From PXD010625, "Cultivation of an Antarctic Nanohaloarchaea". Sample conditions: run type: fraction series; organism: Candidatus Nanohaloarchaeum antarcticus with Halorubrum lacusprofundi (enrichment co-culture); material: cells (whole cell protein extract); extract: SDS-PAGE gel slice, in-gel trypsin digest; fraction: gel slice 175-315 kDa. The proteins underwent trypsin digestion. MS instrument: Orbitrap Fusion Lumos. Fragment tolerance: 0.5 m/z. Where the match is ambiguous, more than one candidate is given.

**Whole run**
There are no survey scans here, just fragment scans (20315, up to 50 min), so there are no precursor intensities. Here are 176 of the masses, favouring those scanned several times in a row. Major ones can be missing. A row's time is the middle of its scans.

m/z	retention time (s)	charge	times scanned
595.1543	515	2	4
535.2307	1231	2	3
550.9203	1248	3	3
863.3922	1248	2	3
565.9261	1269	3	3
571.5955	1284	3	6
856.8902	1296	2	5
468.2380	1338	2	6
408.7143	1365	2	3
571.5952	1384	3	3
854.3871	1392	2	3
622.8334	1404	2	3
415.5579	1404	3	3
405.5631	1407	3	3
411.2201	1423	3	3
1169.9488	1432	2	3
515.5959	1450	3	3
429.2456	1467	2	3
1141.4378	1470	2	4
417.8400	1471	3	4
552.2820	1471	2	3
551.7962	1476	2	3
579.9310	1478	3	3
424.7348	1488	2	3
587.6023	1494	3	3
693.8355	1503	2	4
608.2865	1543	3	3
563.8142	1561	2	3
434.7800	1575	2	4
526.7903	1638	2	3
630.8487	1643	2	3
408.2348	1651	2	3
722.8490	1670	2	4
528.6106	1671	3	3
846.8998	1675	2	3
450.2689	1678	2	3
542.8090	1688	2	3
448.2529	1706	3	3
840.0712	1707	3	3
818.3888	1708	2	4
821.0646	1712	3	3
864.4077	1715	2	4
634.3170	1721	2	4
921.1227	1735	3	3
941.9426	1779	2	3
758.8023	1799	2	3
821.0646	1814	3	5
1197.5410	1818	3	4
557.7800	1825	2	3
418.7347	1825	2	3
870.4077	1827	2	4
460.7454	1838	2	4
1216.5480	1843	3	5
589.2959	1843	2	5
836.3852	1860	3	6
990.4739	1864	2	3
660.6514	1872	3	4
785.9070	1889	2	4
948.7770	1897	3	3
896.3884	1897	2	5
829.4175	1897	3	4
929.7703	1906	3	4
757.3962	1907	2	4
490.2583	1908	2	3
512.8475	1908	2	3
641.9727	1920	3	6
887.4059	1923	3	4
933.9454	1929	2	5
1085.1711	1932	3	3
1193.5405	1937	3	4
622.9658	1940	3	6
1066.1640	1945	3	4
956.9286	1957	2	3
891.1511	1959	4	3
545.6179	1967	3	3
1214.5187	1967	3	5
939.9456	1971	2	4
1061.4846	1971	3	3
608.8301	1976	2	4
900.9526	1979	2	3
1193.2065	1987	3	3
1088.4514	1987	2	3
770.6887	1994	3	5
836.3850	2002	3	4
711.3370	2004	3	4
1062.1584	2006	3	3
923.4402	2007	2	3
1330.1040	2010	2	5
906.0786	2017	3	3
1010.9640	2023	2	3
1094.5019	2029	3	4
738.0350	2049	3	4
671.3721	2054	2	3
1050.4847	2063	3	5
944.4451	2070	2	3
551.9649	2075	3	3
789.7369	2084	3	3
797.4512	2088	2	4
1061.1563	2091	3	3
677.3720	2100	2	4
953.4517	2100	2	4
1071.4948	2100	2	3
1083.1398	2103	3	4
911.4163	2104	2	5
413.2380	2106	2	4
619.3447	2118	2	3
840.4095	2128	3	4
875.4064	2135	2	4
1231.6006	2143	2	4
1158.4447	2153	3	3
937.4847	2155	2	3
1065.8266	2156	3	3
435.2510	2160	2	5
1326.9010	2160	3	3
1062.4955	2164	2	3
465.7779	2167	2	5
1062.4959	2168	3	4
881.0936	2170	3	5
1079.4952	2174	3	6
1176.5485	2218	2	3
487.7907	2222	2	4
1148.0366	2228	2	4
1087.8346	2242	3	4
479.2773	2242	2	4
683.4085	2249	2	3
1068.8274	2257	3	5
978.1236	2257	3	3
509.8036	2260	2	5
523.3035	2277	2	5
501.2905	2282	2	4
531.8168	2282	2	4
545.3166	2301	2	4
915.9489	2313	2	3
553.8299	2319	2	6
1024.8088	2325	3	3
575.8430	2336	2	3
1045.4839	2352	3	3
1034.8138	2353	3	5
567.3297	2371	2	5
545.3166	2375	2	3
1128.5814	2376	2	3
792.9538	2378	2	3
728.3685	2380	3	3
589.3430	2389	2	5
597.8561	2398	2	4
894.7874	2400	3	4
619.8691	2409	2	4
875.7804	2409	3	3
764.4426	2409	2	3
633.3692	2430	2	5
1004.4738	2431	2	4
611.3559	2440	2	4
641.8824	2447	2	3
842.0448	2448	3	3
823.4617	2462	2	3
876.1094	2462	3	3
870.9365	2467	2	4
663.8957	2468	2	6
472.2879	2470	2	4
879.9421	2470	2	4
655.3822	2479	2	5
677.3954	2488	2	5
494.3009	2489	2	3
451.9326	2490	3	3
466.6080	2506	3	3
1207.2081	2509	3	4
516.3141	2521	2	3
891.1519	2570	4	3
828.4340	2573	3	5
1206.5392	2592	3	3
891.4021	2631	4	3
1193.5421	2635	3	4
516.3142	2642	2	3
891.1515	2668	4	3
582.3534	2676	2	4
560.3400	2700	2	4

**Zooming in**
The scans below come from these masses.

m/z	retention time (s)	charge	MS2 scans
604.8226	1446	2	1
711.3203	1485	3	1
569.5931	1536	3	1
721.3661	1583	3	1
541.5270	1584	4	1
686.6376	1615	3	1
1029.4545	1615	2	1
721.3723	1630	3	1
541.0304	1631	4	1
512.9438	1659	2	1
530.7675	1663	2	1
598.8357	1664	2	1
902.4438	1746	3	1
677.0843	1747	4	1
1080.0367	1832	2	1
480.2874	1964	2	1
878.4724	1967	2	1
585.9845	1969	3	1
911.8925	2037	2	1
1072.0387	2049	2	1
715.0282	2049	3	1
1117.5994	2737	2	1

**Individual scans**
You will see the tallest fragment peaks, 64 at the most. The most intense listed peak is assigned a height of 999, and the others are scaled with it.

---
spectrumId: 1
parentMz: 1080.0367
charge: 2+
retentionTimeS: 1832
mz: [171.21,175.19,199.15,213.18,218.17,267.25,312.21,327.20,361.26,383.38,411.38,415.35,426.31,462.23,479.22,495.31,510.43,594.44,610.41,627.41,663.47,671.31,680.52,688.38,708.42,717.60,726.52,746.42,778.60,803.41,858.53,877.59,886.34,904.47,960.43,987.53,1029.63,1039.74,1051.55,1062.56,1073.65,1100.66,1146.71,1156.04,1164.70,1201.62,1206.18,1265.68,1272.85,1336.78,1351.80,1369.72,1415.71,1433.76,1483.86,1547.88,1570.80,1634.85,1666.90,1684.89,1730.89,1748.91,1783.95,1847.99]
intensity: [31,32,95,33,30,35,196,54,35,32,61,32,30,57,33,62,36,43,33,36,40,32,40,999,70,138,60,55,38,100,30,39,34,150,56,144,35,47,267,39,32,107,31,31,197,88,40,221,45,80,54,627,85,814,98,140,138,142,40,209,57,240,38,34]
Fragment assignments: 175.19 -> y1, 361.26 -> y3, 462.23 -> y4, 688.38 -> y6, 803.41 -> y7, 904.47 -> y8, 1051.55 -> y9, 1164.70 -> y10, 1265.68 -> y11, 1336.78 -> y12, 1433.76 -> y13, 717.60 -> y13 2+, 1547.88 -> y14, 1634.85 -> y15, 1748.91 -> y16, 1847.99 -> y17, 199.15 -> b2, 312.21 -> b3, 411.38 -> b4, 726.52 -> b7, 671.31 -> y6-NH3, 1146.71 -> y10-H2O, 1415.71 -> y13-H2O, 1730.89 -> y16-H2O, 594.44 -> b6-H2O, 877.59 -> b9-NH3, 171.21 -> a2, 383.38 -> a4
Ranking:
- VVLVNSNPATIM[Oxidation]TDPETADR	secure

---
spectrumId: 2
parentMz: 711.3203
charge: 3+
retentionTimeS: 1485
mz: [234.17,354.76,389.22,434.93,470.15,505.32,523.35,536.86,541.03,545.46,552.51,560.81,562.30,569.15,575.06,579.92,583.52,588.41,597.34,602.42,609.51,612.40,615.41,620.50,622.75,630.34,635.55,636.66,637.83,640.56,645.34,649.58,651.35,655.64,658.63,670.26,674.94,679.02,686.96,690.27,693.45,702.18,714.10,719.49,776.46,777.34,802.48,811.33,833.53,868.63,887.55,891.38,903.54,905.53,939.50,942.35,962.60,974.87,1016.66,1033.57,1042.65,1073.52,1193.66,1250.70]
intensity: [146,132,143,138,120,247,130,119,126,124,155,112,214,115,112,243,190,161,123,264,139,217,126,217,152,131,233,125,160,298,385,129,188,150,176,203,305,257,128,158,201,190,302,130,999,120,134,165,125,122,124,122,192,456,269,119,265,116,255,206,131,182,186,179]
Fragment assignments: 234.17 -> y2, 505.32 -> y5, 620.50 -> y6, 719.49 -> y7, 776.46 -> y8, 1033.57 -> y10, 1193.66 -> y11, 597.34 -> y11 2+, 354.76 -> b6 2+, 434.93 -> b7 2+, 939.50 -> b8, 679.02 -> b11 2+, 602.42 -> y6-H2O, 887.55 -> y9-H2O, 562.30 -> b5-H2O, 905.53 -> y9 or y17 2+, 777.34 -> y8 13C
Ranking:
- [Carbamidomethyl]-QHASVQC[Carbamidomethyl]AC[Carbamidomethyl]QEGVDSAISK	uncertain
- QH[Carbamidomethyl]ASVQC[Carbamidomethyl]AC[Carbamidomethyl]QEGVDSAISK	outside chance

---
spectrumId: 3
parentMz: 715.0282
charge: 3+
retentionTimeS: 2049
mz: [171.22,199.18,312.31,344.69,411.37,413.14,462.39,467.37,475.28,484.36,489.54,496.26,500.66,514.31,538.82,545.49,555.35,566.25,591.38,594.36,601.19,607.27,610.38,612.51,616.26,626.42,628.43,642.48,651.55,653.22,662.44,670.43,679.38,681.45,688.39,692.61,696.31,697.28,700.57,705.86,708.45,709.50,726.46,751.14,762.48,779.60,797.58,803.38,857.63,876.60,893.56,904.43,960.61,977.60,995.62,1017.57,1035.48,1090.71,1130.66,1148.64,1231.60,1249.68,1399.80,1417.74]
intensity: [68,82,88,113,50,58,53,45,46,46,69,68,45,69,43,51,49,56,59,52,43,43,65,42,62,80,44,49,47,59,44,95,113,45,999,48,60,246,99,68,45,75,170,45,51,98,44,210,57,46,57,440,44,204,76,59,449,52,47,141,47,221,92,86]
Relative to scan 1, the neutral mass is about 16.00 Da lighter. Recurring here: scan 1's b2, b3, b4, b7, y4, y6, y7 and y8. Shifted by that mass: that scan's y9 to 1035.48, y10 to 1148.64, y11 to 1249.68, y13 to 1417.74.
Fragment assignments: 462.39 -> y4, 591.38 -> y5, 688.39 -> y6, 344.69 -> y6 2+, 803.38 -> y7, 904.43 -> y8, 1035.48 -> y9, 1148.64 -> y10, 1249.68 -> y11, 1417.74 -> y13, 199.18 -> b2, 312.31 -> b3, 411.37 -> b4, 612.51 -> b6, 726.46 -> b7, 995.62 -> b10, 670.43 -> y6-H2O, 1017.57 -> y9-H2O, 1231.60 -> y11-H2O, 1399.80 -> y13-H2O, 700.57 -> y13-H2O 2+, 594.36 -> b6-H2O, 708.45 -> b7-H2O, 876.60 -> b9-H2O, 977.60 -> b10-H2O, 1090.71 -> b11-H2O, 171.22 -> a2
Ranking:
- VVLVNSNPATIMTDPETADR	secure

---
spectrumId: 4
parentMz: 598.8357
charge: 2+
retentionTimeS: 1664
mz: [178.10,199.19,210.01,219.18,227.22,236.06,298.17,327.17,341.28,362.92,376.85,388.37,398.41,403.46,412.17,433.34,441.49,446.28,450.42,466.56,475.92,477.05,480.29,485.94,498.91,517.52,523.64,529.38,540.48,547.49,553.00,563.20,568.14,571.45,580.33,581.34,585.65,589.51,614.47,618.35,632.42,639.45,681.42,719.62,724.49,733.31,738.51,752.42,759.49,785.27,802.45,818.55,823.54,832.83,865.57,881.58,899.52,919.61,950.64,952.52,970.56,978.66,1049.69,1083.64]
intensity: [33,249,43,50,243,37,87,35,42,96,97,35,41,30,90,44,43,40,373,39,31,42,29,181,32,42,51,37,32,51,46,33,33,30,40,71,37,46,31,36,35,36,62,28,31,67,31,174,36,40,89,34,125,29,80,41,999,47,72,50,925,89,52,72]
Fragment assignments: 219.18 -> y2, 802.45 -> y7, 899.52 -> y8, 450.42 -> y8 2+, 970.56 -> y9, 485.94 -> y9 2+, 1083.64 -> y10, 227.22 -> b2, 298.17 -> b3, 865.57 -> b8, 978.66 -> b9, 1049.69 -> b10, 881.58 -> y8-H2O, 952.52 -> y9-H2O, 199.19 -> a2, 950.64 -> a9
Ranking:
- LIAPGREQLAE	secure

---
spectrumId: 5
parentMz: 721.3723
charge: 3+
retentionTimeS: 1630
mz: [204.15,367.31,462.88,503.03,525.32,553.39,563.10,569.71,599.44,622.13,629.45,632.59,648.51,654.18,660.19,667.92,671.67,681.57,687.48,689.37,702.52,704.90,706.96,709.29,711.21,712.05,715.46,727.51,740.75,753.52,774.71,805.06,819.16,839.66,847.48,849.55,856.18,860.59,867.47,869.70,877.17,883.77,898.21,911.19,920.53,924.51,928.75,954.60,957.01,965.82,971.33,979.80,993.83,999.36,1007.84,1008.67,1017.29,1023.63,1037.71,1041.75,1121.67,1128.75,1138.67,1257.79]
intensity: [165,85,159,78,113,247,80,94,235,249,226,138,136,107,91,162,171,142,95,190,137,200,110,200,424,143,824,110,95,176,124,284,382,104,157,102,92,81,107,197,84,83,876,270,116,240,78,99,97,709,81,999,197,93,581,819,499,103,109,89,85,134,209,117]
Fragment assignments: 204.15 -> y2, 367.31 -> y3, 525.32 -> y5, 1138.67 -> y10, 805.06 -> y15 2+, 911.19 -> y17 2+, 553.39 -> b5, 867.47 -> b8, 924.51 -> b9, 462.88 -> b9 2+, 1023.63 -> b10, 563.10 -> b11 2+, 819.16 -> b15 2+, 869.70 -> b16 2+, 898.21 -> b17 2+, 979.80 -> b18 2+, 1007.84 -> b19 2+, 1121.67 -> y10-NH3, 849.55 -> b8-H2O, 860.59 -> b16-H2O 2+, 704.90 -> y13 2+ or b13 2+, 753.52 -> b7 or y7, 1037.71 -> y9 or y19 2+, 715.46 -> p-H2O 3+
Ranking:
- SPRPDSLNGVTQRVETGYGK at M+1	secure

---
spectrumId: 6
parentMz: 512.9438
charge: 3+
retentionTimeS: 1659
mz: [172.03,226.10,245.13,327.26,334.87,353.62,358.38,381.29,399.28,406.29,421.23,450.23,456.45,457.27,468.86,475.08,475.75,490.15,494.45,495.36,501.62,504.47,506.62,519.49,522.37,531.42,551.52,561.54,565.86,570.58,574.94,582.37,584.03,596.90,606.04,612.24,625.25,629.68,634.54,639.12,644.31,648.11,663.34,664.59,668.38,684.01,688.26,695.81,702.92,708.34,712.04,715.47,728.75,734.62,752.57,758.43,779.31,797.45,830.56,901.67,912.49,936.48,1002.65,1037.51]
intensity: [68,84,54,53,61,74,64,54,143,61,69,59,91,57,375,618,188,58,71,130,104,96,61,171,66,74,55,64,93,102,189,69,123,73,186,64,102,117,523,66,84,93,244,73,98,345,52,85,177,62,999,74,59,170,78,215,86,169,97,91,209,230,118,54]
Fragment assignments: 531.42 -> y4, 644.31 -> y5, 715.47 -> y6, 358.38 -> y6 2+, 830.56 -> y7, 901.67 -> y8, 1002.65 -> y9, 501.62 -> y9 2+, 570.58 -> y10 2+, 606.04 -> y11 2+, 663.34 -> y12 2+, 712.04 -> y13 2+, 475.08 -> y13 3+, 353.62 -> b7 2+, 695.81 -> b13 2+, 245.13 -> y2-NH3, 702.92 -> y13-H2O 2+, 688.26 -> b7-H2O
Ranking:
- IPDAHTADALIRDK at M+1	secure

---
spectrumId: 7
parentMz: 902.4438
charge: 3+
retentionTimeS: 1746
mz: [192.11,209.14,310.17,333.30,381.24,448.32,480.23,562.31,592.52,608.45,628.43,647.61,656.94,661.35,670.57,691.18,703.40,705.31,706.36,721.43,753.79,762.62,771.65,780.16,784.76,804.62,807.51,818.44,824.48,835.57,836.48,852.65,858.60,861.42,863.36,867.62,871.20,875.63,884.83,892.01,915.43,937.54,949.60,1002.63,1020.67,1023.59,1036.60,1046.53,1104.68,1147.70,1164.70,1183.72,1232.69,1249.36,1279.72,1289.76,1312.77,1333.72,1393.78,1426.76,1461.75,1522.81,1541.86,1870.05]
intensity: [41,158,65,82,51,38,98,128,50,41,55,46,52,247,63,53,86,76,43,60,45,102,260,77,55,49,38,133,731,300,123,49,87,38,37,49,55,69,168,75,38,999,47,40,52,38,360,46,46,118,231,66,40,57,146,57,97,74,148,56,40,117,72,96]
Fragment assignments: 333.30 -> y3, 448.32 -> y4, 562.31 -> y5, 661.35 -> y6, 824.48 -> y7, 937.54 -> y8, 1036.60 -> y9, 1164.70 -> y10, 1279.72 -> y11, 1393.78 -> y12, 1522.81 -> y13, 1870.05 -> y16, 1249.36 -> y22 2+, 209.14 -> b2, 310.17 -> b3, 381.24 -> b4, 480.23 -> b5, 608.45 -> b6, 721.43 -> b7, 1020.67 -> b10, 1183.72 -> b11, 592.52 -> b11 2+, 1312.77 -> b12, 656.94 -> b12 2+, 1426.76 -> b13, 1541.86 -> b14, 771.65 -> b14 2+, 835.57 -> b15 2+, 884.83 -> b16 2+, 807.51 -> y7-NH3, 1147.70 -> y10-NH3, 1104.68 -> y19-H2O 2+, 703.40 -> b7-H2O, 818.44 -> b8-H2O, 1002.63 -> b10-H2O
Ranking:
- AHTAVKIDPSYENDQVIYVNDASR	secure

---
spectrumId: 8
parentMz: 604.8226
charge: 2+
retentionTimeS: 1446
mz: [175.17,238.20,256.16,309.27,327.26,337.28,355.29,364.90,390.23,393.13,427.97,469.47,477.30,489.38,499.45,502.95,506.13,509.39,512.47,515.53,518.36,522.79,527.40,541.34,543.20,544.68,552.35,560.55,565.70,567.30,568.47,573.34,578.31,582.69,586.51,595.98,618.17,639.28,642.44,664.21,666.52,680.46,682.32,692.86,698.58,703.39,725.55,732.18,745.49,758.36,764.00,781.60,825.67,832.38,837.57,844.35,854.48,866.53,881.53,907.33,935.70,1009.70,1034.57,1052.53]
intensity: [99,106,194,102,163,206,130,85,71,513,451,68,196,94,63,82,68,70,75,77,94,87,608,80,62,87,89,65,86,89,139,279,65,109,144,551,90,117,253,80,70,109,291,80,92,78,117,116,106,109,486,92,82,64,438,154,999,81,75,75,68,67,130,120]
Fragment assignments: 175.17 -> y1, 527.40 -> y4, 642.44 -> y5, 854.48 -> y7, 427.97 -> y7 2+, 477.30 -> y8 2+, 256.16 -> b3, 355.29 -> b4, 567.30 -> b6, 682.32 -> b7, 1034.57 -> b10, 509.39 -> y4-H2O, 238.20 -> b3-H2O, 337.28 -> b4-H2O, 327.26 -> a4, 595.98 -> p-H2O 2+
Ranking:
- GPTVPDDVPRR	secure

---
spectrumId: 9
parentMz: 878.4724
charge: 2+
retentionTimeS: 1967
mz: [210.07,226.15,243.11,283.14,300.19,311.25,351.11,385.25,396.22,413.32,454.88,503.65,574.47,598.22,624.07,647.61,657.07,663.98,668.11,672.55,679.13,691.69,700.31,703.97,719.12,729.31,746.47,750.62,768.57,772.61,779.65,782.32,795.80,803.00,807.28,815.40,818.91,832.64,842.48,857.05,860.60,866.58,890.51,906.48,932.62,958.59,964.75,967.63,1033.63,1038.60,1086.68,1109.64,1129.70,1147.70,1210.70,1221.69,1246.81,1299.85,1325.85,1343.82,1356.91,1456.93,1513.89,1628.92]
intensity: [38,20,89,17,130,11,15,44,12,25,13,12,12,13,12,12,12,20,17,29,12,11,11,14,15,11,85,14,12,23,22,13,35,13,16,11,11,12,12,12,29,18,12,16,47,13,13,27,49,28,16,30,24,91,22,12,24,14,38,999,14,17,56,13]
Fragment assignments: 746.47 -> y6, 932.62 -> y8, 1033.63 -> y9, 1147.70 -> y10, 1246.81 -> y11, 1343.82 -> y12, 672.55 -> y12 2+, 1513.89 -> y14, 243.11 -> b2, 300.19 -> b3, 413.32 -> b4, 1129.70 -> y10-H2O, 1325.85 -> y12-H2O, 385.25 -> a4
Ranking:
- NQGIPVNTGEPIVVYR	secure

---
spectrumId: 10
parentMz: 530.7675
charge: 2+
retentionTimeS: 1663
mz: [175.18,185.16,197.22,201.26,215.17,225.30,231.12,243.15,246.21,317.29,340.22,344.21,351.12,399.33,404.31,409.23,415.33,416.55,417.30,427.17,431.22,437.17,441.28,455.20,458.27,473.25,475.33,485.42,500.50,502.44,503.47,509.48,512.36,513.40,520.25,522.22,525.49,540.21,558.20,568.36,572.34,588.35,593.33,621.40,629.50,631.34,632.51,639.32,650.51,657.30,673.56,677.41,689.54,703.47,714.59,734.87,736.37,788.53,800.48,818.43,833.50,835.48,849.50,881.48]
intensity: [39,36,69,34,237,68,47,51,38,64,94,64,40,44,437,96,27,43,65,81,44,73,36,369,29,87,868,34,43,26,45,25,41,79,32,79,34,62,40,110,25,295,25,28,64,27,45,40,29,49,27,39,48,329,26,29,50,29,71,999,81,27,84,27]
Fragment assignments: 175.18 -> y1, 246.21 -> y2, 317.29 -> y3, 404.31 -> y4, 475.33 -> y5, 588.35 -> y6, 703.47 -> y7, 818.43 -> y8, 243.15 -> b2, 473.25 -> b4, 657.30 -> b6, 458.27 -> y5-NH3, 800.48 -> y8-H2O, 340.22 -> b3-H2O, 455.20 -> b4-H2O, 568.36 -> b5-H2O, 639.32 -> b6-H2O, 215.17 -> a2
Ranking:
- ELDDLASAAR	secure

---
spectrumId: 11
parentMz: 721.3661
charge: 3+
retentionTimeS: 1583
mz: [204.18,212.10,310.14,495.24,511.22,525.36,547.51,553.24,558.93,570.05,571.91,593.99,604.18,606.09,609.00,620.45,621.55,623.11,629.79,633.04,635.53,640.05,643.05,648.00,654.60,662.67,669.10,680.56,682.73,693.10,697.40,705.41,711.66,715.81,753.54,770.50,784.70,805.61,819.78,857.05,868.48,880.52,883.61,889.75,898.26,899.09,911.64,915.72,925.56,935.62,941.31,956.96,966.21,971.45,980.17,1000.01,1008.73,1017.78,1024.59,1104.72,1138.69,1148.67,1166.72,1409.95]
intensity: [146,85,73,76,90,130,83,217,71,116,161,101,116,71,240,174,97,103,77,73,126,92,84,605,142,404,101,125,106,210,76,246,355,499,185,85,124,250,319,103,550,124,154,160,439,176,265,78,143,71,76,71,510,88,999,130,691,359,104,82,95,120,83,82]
Fragment assignments: 204.18 -> y2, 525.36 -> y5, 1138.69 -> y10, 570.05 -> y10 2+, 648.00 -> y12 2+, 805.61 -> y15 2+, 911.64 -> y17 2+, 553.24 -> b5, 868.48 -> b8, 925.56 -> b9, 1024.59 -> b10, 819.78 -> b15 2+, 898.26 -> b17 2+, 980.17 -> b18 2+, 1008.73 -> b19 2+, 889.75 -> b17-H2O 2+, 705.41 -> y13 2+ or b13 2+, 753.54 -> y7 or b7, 1409.95 -> y13 or b13, 715.81 -> p-H2O 3+
Ranking:
- SPRPDSLN[Deamidated]GVTQRVETGYGK	secure

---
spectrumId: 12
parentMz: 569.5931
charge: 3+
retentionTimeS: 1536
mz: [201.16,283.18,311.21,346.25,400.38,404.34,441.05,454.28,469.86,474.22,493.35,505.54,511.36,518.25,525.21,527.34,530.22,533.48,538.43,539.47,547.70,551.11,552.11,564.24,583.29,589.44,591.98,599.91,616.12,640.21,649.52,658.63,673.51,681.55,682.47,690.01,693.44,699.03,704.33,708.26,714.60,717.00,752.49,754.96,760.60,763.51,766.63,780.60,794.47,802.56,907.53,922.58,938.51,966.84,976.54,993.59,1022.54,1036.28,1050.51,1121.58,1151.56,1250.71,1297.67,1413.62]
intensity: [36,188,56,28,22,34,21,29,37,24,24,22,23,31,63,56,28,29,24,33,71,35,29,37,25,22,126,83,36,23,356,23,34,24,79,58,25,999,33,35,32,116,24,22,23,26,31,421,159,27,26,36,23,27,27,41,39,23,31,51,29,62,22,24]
Fragment assignments: 404.34 -> y4, 938.51 -> y8, 469.86 -> y8 2+, 591.98 -> y10 2+, 1297.67 -> y11, 649.52 -> y11 2+, 699.03 -> y12 2+, 780.60 -> y13 2+, 311.21 -> b2, 525.21 -> b4, 1413.62 -> b12-H2O, 283.18 -> a2
Ranking:
- FYVDEDRQSYGAEK	secure

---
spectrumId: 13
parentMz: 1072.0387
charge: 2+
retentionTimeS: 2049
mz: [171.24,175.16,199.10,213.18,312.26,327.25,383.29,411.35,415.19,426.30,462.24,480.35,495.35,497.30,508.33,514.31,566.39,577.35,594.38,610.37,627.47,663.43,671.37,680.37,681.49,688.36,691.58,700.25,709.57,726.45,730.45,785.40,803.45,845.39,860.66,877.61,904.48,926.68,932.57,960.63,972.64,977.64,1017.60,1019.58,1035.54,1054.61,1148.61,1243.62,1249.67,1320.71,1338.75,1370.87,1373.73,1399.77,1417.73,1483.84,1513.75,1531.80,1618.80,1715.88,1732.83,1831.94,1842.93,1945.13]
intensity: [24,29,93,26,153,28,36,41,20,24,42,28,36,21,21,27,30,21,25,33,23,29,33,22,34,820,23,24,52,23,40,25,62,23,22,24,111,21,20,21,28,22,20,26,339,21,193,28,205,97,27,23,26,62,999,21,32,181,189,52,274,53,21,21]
Same neutral mass as scan 3, in a different charge state and at about the same time. The peaks in common include that scan's y4, y6, y7, y8, y9, y10, y11 and y13.
Fragment assignments: 175.16 -> y1, 462.24 -> y4, 688.36 -> y6, 803.45 -> y7, 904.48 -> y8, 1035.54 -> y9, 1148.61 -> y10, 1249.67 -> y11, 1320.71 -> y12, 1417.73 -> y13, 1531.80 -> y14, 1618.80 -> y15, 1732.83 -> y16, 1831.94 -> y17, 1945.13 -> y18, 199.10 -> b2, 312.26 -> b3, 411.35 -> b4, 726.45 -> b7, 671.37 -> y6-NH3, 785.40 -> y7-H2O, 1017.60 -> y9-H2O, 1399.77 -> y13-H2O, 1513.75 -> y14-H2O, 1715.88 -> y16-NH3, 508.33 -> b5-NH3, 594.38 -> b6-H2O, 877.61 -> b9-NH3, 977.64 -> b10-H2O, 171.24 -> a2, 383.29 -> a4
Ranking:
- VVLVNSNPATIMTDPETADR	secure

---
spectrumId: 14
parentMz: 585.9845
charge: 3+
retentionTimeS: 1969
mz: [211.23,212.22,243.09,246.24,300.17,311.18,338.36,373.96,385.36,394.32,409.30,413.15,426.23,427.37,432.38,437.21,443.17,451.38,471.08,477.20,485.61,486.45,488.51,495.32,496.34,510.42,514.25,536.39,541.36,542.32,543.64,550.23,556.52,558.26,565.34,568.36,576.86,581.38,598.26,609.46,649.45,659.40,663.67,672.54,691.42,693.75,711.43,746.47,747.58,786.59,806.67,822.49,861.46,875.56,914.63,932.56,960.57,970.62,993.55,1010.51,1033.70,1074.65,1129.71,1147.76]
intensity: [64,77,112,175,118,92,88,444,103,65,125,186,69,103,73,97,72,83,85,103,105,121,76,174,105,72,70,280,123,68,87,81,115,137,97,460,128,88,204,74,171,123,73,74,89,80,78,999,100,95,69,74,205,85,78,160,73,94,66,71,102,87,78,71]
Same neutral mass as scan 9, in a different charge state and at about the same time. Recurring here: scan 9's b2, b3, b4, y6, y8, y9, y10 and y12 2+.
Fragment assignments: 338.36 -> y2, 437.21 -> y3, 536.39 -> y4, 649.45 -> y5, 746.47 -> y6, 373.96 -> y6 2+, 875.56 -> y7, 932.56 -> y8, 1033.70 -> y9, 1147.76 -> y10, 672.54 -> y12 2+, 243.09 -> b2, 300.17 -> b3, 413.15 -> b4, 510.42 -> b5, 609.46 -> b6, 1010.51 -> b10, 914.63 -> y8-H2O, 1129.71 -> y10-H2O, 565.34 -> y10-H2O 2+, 432.38 -> b9-H2O 2+, 993.55 -> b10-NH3, 581.38 -> a6, 747.58 -> y6 13C
Ranking:
- NQGIPVNTGEPIVVYR	secure

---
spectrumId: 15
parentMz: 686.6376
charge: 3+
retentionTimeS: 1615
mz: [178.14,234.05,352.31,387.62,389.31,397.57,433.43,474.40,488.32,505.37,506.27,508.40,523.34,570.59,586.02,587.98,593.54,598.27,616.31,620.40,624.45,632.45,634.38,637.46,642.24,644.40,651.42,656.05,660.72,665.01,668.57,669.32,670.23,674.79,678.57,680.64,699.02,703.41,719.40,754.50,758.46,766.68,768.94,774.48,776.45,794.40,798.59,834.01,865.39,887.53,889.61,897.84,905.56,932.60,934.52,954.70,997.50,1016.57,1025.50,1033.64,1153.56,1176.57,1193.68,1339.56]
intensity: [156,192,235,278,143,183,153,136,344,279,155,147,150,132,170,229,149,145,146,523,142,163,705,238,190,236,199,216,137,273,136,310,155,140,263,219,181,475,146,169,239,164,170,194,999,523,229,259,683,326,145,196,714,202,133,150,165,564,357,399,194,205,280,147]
Fragment assignments: 505.37 -> y5, 620.40 -> y6, 719.40 -> y7, 776.45 -> y8, 1033.64 -> y10, 1193.68 -> y11, 634.38 -> b6, 794.40 -> b7, 865.39 -> b8, 433.43 -> b8 2+, 1025.50 -> b9, 1153.56 -> b10, 1339.56 -> b12, 758.46 -> y8-H2O, 1016.57 -> y10-NH3, 508.40 -> y10-H2O 2+, 1176.57 -> y11-NH3, 616.31 -> b6-H2O, 488.32 -> b5-H2O or y5-NH3, 905.56 -> y9 or y17 2+
Ranking:
- [Gln->pyro-Glu]-QHASVQC[Carbamidomethyl]AC[Carbamidomethyl]QEGVDSAISK	secure

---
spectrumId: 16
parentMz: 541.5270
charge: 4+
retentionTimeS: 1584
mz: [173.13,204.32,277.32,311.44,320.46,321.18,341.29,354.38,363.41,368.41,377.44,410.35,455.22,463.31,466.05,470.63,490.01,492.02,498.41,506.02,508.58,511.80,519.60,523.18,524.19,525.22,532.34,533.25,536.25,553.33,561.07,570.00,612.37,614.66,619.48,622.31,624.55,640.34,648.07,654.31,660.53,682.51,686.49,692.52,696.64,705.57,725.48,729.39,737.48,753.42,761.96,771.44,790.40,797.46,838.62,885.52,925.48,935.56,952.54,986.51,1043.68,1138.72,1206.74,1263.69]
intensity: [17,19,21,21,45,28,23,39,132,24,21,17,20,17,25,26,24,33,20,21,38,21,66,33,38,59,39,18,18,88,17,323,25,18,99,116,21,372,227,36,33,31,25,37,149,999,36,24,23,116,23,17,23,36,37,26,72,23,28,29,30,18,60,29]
Fragment assignments: 525.22 -> y5, 654.31 -> y6, 570.00 -> y10 2+, 619.48 -> y11 2+, 648.07 -> y12 2+, 761.96 -> y14 2+, 341.29 -> b3, 553.33 -> b5, 277.32 -> b5 2+, 640.34 -> b6, 925.48 -> b9, 622.31 -> b6-H2O, 612.37 -> a6, 696.64 -> b13-H2O 2+ or y13-H2O 2+, 705.57 -> y13 2+ or b13 2+, 753.42 -> y7 or b7
Ranking:
- SPRPDSLN[Deamidated]GVTQRVETGYGK at M+1	probable

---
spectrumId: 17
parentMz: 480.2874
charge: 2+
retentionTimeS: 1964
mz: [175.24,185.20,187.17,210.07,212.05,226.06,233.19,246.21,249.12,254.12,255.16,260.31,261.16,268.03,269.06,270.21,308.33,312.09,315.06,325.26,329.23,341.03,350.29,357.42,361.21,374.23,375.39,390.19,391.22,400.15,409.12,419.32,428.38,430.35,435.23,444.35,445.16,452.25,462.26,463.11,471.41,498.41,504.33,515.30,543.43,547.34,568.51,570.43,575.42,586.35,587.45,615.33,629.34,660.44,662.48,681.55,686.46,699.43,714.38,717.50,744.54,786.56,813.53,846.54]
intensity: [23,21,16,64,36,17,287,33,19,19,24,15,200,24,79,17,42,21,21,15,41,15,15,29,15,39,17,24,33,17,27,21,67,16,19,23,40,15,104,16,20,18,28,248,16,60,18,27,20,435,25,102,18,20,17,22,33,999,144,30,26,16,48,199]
Fragment assignments: 175.24 -> y1, 329.23 -> y3, 515.30 -> y5, 586.35 -> y6, 699.43 -> y7, 846.54 -> y8, 261.16 -> b2, 374.23 -> b3, 445.16 -> b4, 255.16 -> y2-NH3, 312.09 -> y3-NH3, 233.19 -> a2, 504.33 -> a5, 660.44 -> a7, 587.45 -> y6 13C
Ranking:
- LFLASVGPR	secure

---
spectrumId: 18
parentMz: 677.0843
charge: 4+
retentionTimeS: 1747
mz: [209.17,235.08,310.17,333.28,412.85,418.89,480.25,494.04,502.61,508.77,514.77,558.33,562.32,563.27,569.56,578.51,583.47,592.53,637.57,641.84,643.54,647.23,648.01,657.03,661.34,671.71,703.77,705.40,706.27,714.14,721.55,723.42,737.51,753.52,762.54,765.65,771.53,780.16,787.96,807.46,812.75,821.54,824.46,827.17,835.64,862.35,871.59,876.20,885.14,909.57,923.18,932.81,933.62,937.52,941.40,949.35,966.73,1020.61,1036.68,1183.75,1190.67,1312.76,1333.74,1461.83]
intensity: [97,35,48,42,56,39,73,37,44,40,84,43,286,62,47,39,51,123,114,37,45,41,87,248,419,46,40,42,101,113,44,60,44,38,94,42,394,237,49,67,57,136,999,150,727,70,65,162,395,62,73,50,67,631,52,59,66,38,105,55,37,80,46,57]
Same neutral mass as scan 7, at another charge and at about the same time. Shared peaks include that scan's b15 2+, b16 2+, y3, y5, y6, y7, y8 and y9.
Fragment assignments: 333.28 -> y3, 562.32 -> y5, 661.34 -> y6, 824.46 -> y7, 412.85 -> y7 2+, 937.52 -> y8, 1036.68 -> y9, 209.17 -> b2, 310.17 -> b3, 480.25 -> b5, 721.55 -> b7, 418.89 -> b8 2+, 933.62 -> b9, 1020.61 -> b10, 1183.75 -> b11, 592.53 -> b11 2+, 1312.76 -> b12, 657.03 -> b12 2+, 714.14 -> b13 2+, 771.53 -> b14 2+, 514.77 -> b14 3+, 835.64 -> b15 2+, 885.14 -> b16 2+, 807.46 -> y7-NH3, 648.01 -> b12-H2O 2+, 876.20 -> b16-H2O 2+, 827.17 -> b15-NH3 2+ or y22-H2O 3+, 563.27 -> y5 13C
Ranking:
- AHTAVKIDPSYENDQVIYVNDASR	secure

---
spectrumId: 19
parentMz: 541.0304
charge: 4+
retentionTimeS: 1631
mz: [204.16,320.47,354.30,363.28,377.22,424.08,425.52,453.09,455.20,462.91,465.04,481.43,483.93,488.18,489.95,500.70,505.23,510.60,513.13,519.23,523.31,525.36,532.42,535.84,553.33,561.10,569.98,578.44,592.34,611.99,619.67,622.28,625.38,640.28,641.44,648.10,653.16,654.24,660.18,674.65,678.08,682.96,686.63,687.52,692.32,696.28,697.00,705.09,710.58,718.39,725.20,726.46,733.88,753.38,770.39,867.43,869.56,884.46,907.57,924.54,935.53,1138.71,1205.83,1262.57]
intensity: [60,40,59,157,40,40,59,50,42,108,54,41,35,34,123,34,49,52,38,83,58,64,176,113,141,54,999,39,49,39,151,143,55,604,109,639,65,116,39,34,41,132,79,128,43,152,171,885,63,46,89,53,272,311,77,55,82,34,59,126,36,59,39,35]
Compared with scan 11, this peptide measures about 0.98 Da lighter. Recurring here: scan 11's b5, y2, y5, y10, y10 2+ and y12 2+.
Fragment assignments: 204.16 -> y2, 424.08 -> y4, 525.36 -> y5, 654.24 -> y6, 455.20 -> y8 2+, 519.23 -> y9 2+, 1138.71 -> y10, 569.98 -> y10 2+, 619.67 -> y11 2+, 648.10 -> y12 2+, 553.33 -> b5, 640.28 -> b6, 867.43 -> b8, 924.54 -> b9, 462.91 -> b9 2+, 869.56 -> b16 2+, 622.28 -> b6-H2O, 705.09 -> y13 2+ or b13 2+, 753.38 -> y7 or b7, 641.44 -> b6 13C
Ranking:
- SPRPDSLNGVTQRVETGYGK	secure

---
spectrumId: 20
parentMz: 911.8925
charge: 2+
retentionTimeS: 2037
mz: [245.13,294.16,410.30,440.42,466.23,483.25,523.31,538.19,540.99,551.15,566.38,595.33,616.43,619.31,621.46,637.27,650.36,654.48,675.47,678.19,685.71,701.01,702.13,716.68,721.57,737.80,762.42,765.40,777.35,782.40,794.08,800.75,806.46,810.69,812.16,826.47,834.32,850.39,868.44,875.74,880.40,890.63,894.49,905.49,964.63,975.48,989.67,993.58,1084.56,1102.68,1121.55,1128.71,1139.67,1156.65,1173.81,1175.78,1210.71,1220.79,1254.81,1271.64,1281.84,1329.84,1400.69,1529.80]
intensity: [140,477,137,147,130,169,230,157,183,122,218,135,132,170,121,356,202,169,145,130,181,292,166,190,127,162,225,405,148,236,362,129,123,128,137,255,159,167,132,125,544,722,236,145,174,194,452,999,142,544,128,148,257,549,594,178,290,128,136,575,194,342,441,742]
Fragment assignments: 294.16 -> y2, 762.42 -> y12 2+, 566.38 -> b5, 637.27 -> b6, 765.40 -> b7, 880.40 -> b8, 993.58 -> b9, 1156.65 -> b10, 1271.64 -> b11, 1400.69 -> b12, 701.01 -> b12 2+, 1529.80 -> b13, 650.36 -> y5-NH3, 619.31 -> b6-H2O, 975.48 -> b9-H2O, 1139.67 -> b10-NH3
Ranking:
- DAIEHAQDLYDEEFQ	secure

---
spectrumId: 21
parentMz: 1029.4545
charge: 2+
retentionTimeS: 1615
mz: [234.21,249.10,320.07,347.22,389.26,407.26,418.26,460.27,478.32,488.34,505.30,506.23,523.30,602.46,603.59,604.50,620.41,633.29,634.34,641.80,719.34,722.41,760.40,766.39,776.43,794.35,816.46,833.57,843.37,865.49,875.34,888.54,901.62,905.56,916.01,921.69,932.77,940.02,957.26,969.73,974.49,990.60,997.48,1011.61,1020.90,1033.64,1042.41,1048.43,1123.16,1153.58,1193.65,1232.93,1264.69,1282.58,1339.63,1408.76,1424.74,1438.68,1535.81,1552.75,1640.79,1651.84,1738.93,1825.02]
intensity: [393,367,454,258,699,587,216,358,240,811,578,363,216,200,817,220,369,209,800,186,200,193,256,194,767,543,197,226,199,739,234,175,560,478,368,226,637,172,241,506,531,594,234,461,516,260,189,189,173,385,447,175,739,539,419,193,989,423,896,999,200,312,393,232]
The same neutral mass as scan 15, in a different charge state and at about the same time. Shared peaks include that scan's b8, b10, b12, y5, y6, y7, y10 and y11.
Fragment assignments: 234.21 -> y2, 347.22 -> y3, 418.26 -> y4, 505.30 -> y5, 620.41 -> y6, 719.34 -> y7, 905.56 -> y9, 1033.64 -> y10, 1193.65 -> y11, 1264.69 -> y12, 1424.74 -> y13, 1552.75 -> y14, 1651.84 -> y15, 1738.93 -> y16, 249.10 -> b2, 320.07 -> b3, 407.26 -> b4, 634.34 -> b6, 794.35 -> b7, 865.49 -> b8, 1153.58 -> b10, 1282.58 -> b11, 641.80 -> b11 2+, 1339.63 -> b12, 1438.68 -> b13, 1640.79 -> b15, 1825.02 -> b17, 602.46 -> y6-H2O, 888.54 -> y9-NH3, 389.26 -> b4-H2O, 488.34 -> b5-H2O, 478.32 -> a5, 766.39 -> a7, 997.48 -> a9, 776.43 -> y8 or b7-H2O, 1020.90 -> p-H2O 2+
Ranking:
- [Gln->pyro-Glu]-QHASVQC[Carbamidomethyl]AC[Carbamidomethyl]QEGVDSAISK	secure

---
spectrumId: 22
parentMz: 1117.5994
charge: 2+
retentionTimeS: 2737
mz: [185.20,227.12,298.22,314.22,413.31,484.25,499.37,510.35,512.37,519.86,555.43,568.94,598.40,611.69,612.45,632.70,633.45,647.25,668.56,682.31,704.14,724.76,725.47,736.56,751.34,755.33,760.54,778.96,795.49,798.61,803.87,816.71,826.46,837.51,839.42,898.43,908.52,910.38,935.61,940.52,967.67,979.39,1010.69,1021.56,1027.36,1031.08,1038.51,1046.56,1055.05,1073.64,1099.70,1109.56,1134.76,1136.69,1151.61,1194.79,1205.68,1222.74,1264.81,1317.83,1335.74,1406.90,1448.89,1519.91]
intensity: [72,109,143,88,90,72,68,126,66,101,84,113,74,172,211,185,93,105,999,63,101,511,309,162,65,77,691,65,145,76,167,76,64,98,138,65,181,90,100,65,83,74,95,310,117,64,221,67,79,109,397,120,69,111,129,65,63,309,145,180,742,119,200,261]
Fragment assignments: 227.12 -> b2, 298.22 -> b3, 510.35 -> b5, 736.56 -> b7, 837.51 -> b8, 908.52 -> b9, 1021.56 -> b10, 1136.69 -> b11, 1264.81 -> b12, 1335.74 -> b13, 1448.89 -> b14, 1519.91 -> b15, 1317.83 -> b13-H2O
Ranking:
- LLAPDPETAIDQALALAEVIGGG	secure

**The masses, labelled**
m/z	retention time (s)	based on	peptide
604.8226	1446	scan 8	GPTVPDDVPRR
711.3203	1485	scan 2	[Carbamidomethyl]-QHASVQC[Carbamidomethyl]AC[Carbamidomethyl]QEGVDSAISK (only a guess)
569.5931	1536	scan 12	FYVDEDRQSYGAEK
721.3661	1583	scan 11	SPRPDSLN[Deamidated]GVTQRVETGYGK
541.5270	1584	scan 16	SPRPDSLN[Deamidated]GVTQRVETGYGK at M+1
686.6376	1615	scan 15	[Gln->pyro-Glu]-QHASVQC[Carbamidomethyl]AC[Carbamidomethyl]QEGVDSAISK
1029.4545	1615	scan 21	[Gln->pyro-Glu]-QHASVQC[Carbamidomethyl]AC[Carbamidomethyl]QEGVDSAISK
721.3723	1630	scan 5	SPRPDSLNGVTQRVETGYGK at M+1
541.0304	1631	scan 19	SPRPDSLNGVTQRVETGYGK
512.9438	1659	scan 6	IPDAHTADALIRDK at M+1
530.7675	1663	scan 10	ELDDLASAAR
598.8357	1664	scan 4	LIAPGREQLAE
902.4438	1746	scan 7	AHTAVKIDPSYENDQVIYVNDASR
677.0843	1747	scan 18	AHTAVKIDPSYENDQVIYVNDASR
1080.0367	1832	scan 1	VVLVNSNPATIM[Oxidation]TDPETADR
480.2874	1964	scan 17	LFLASVGPR
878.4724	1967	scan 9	NQGIPVNTGEPIVVYR
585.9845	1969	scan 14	NQGIPVNTGEPIVVYR
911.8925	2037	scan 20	DAIEHAQDLYDEEFQ
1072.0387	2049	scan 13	VVLVNSNPATIMTDPETADR
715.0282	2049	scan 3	VVLVNSNPATIMTDPETADR
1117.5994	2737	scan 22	LLAPDPETAIDQALALAEVIGGG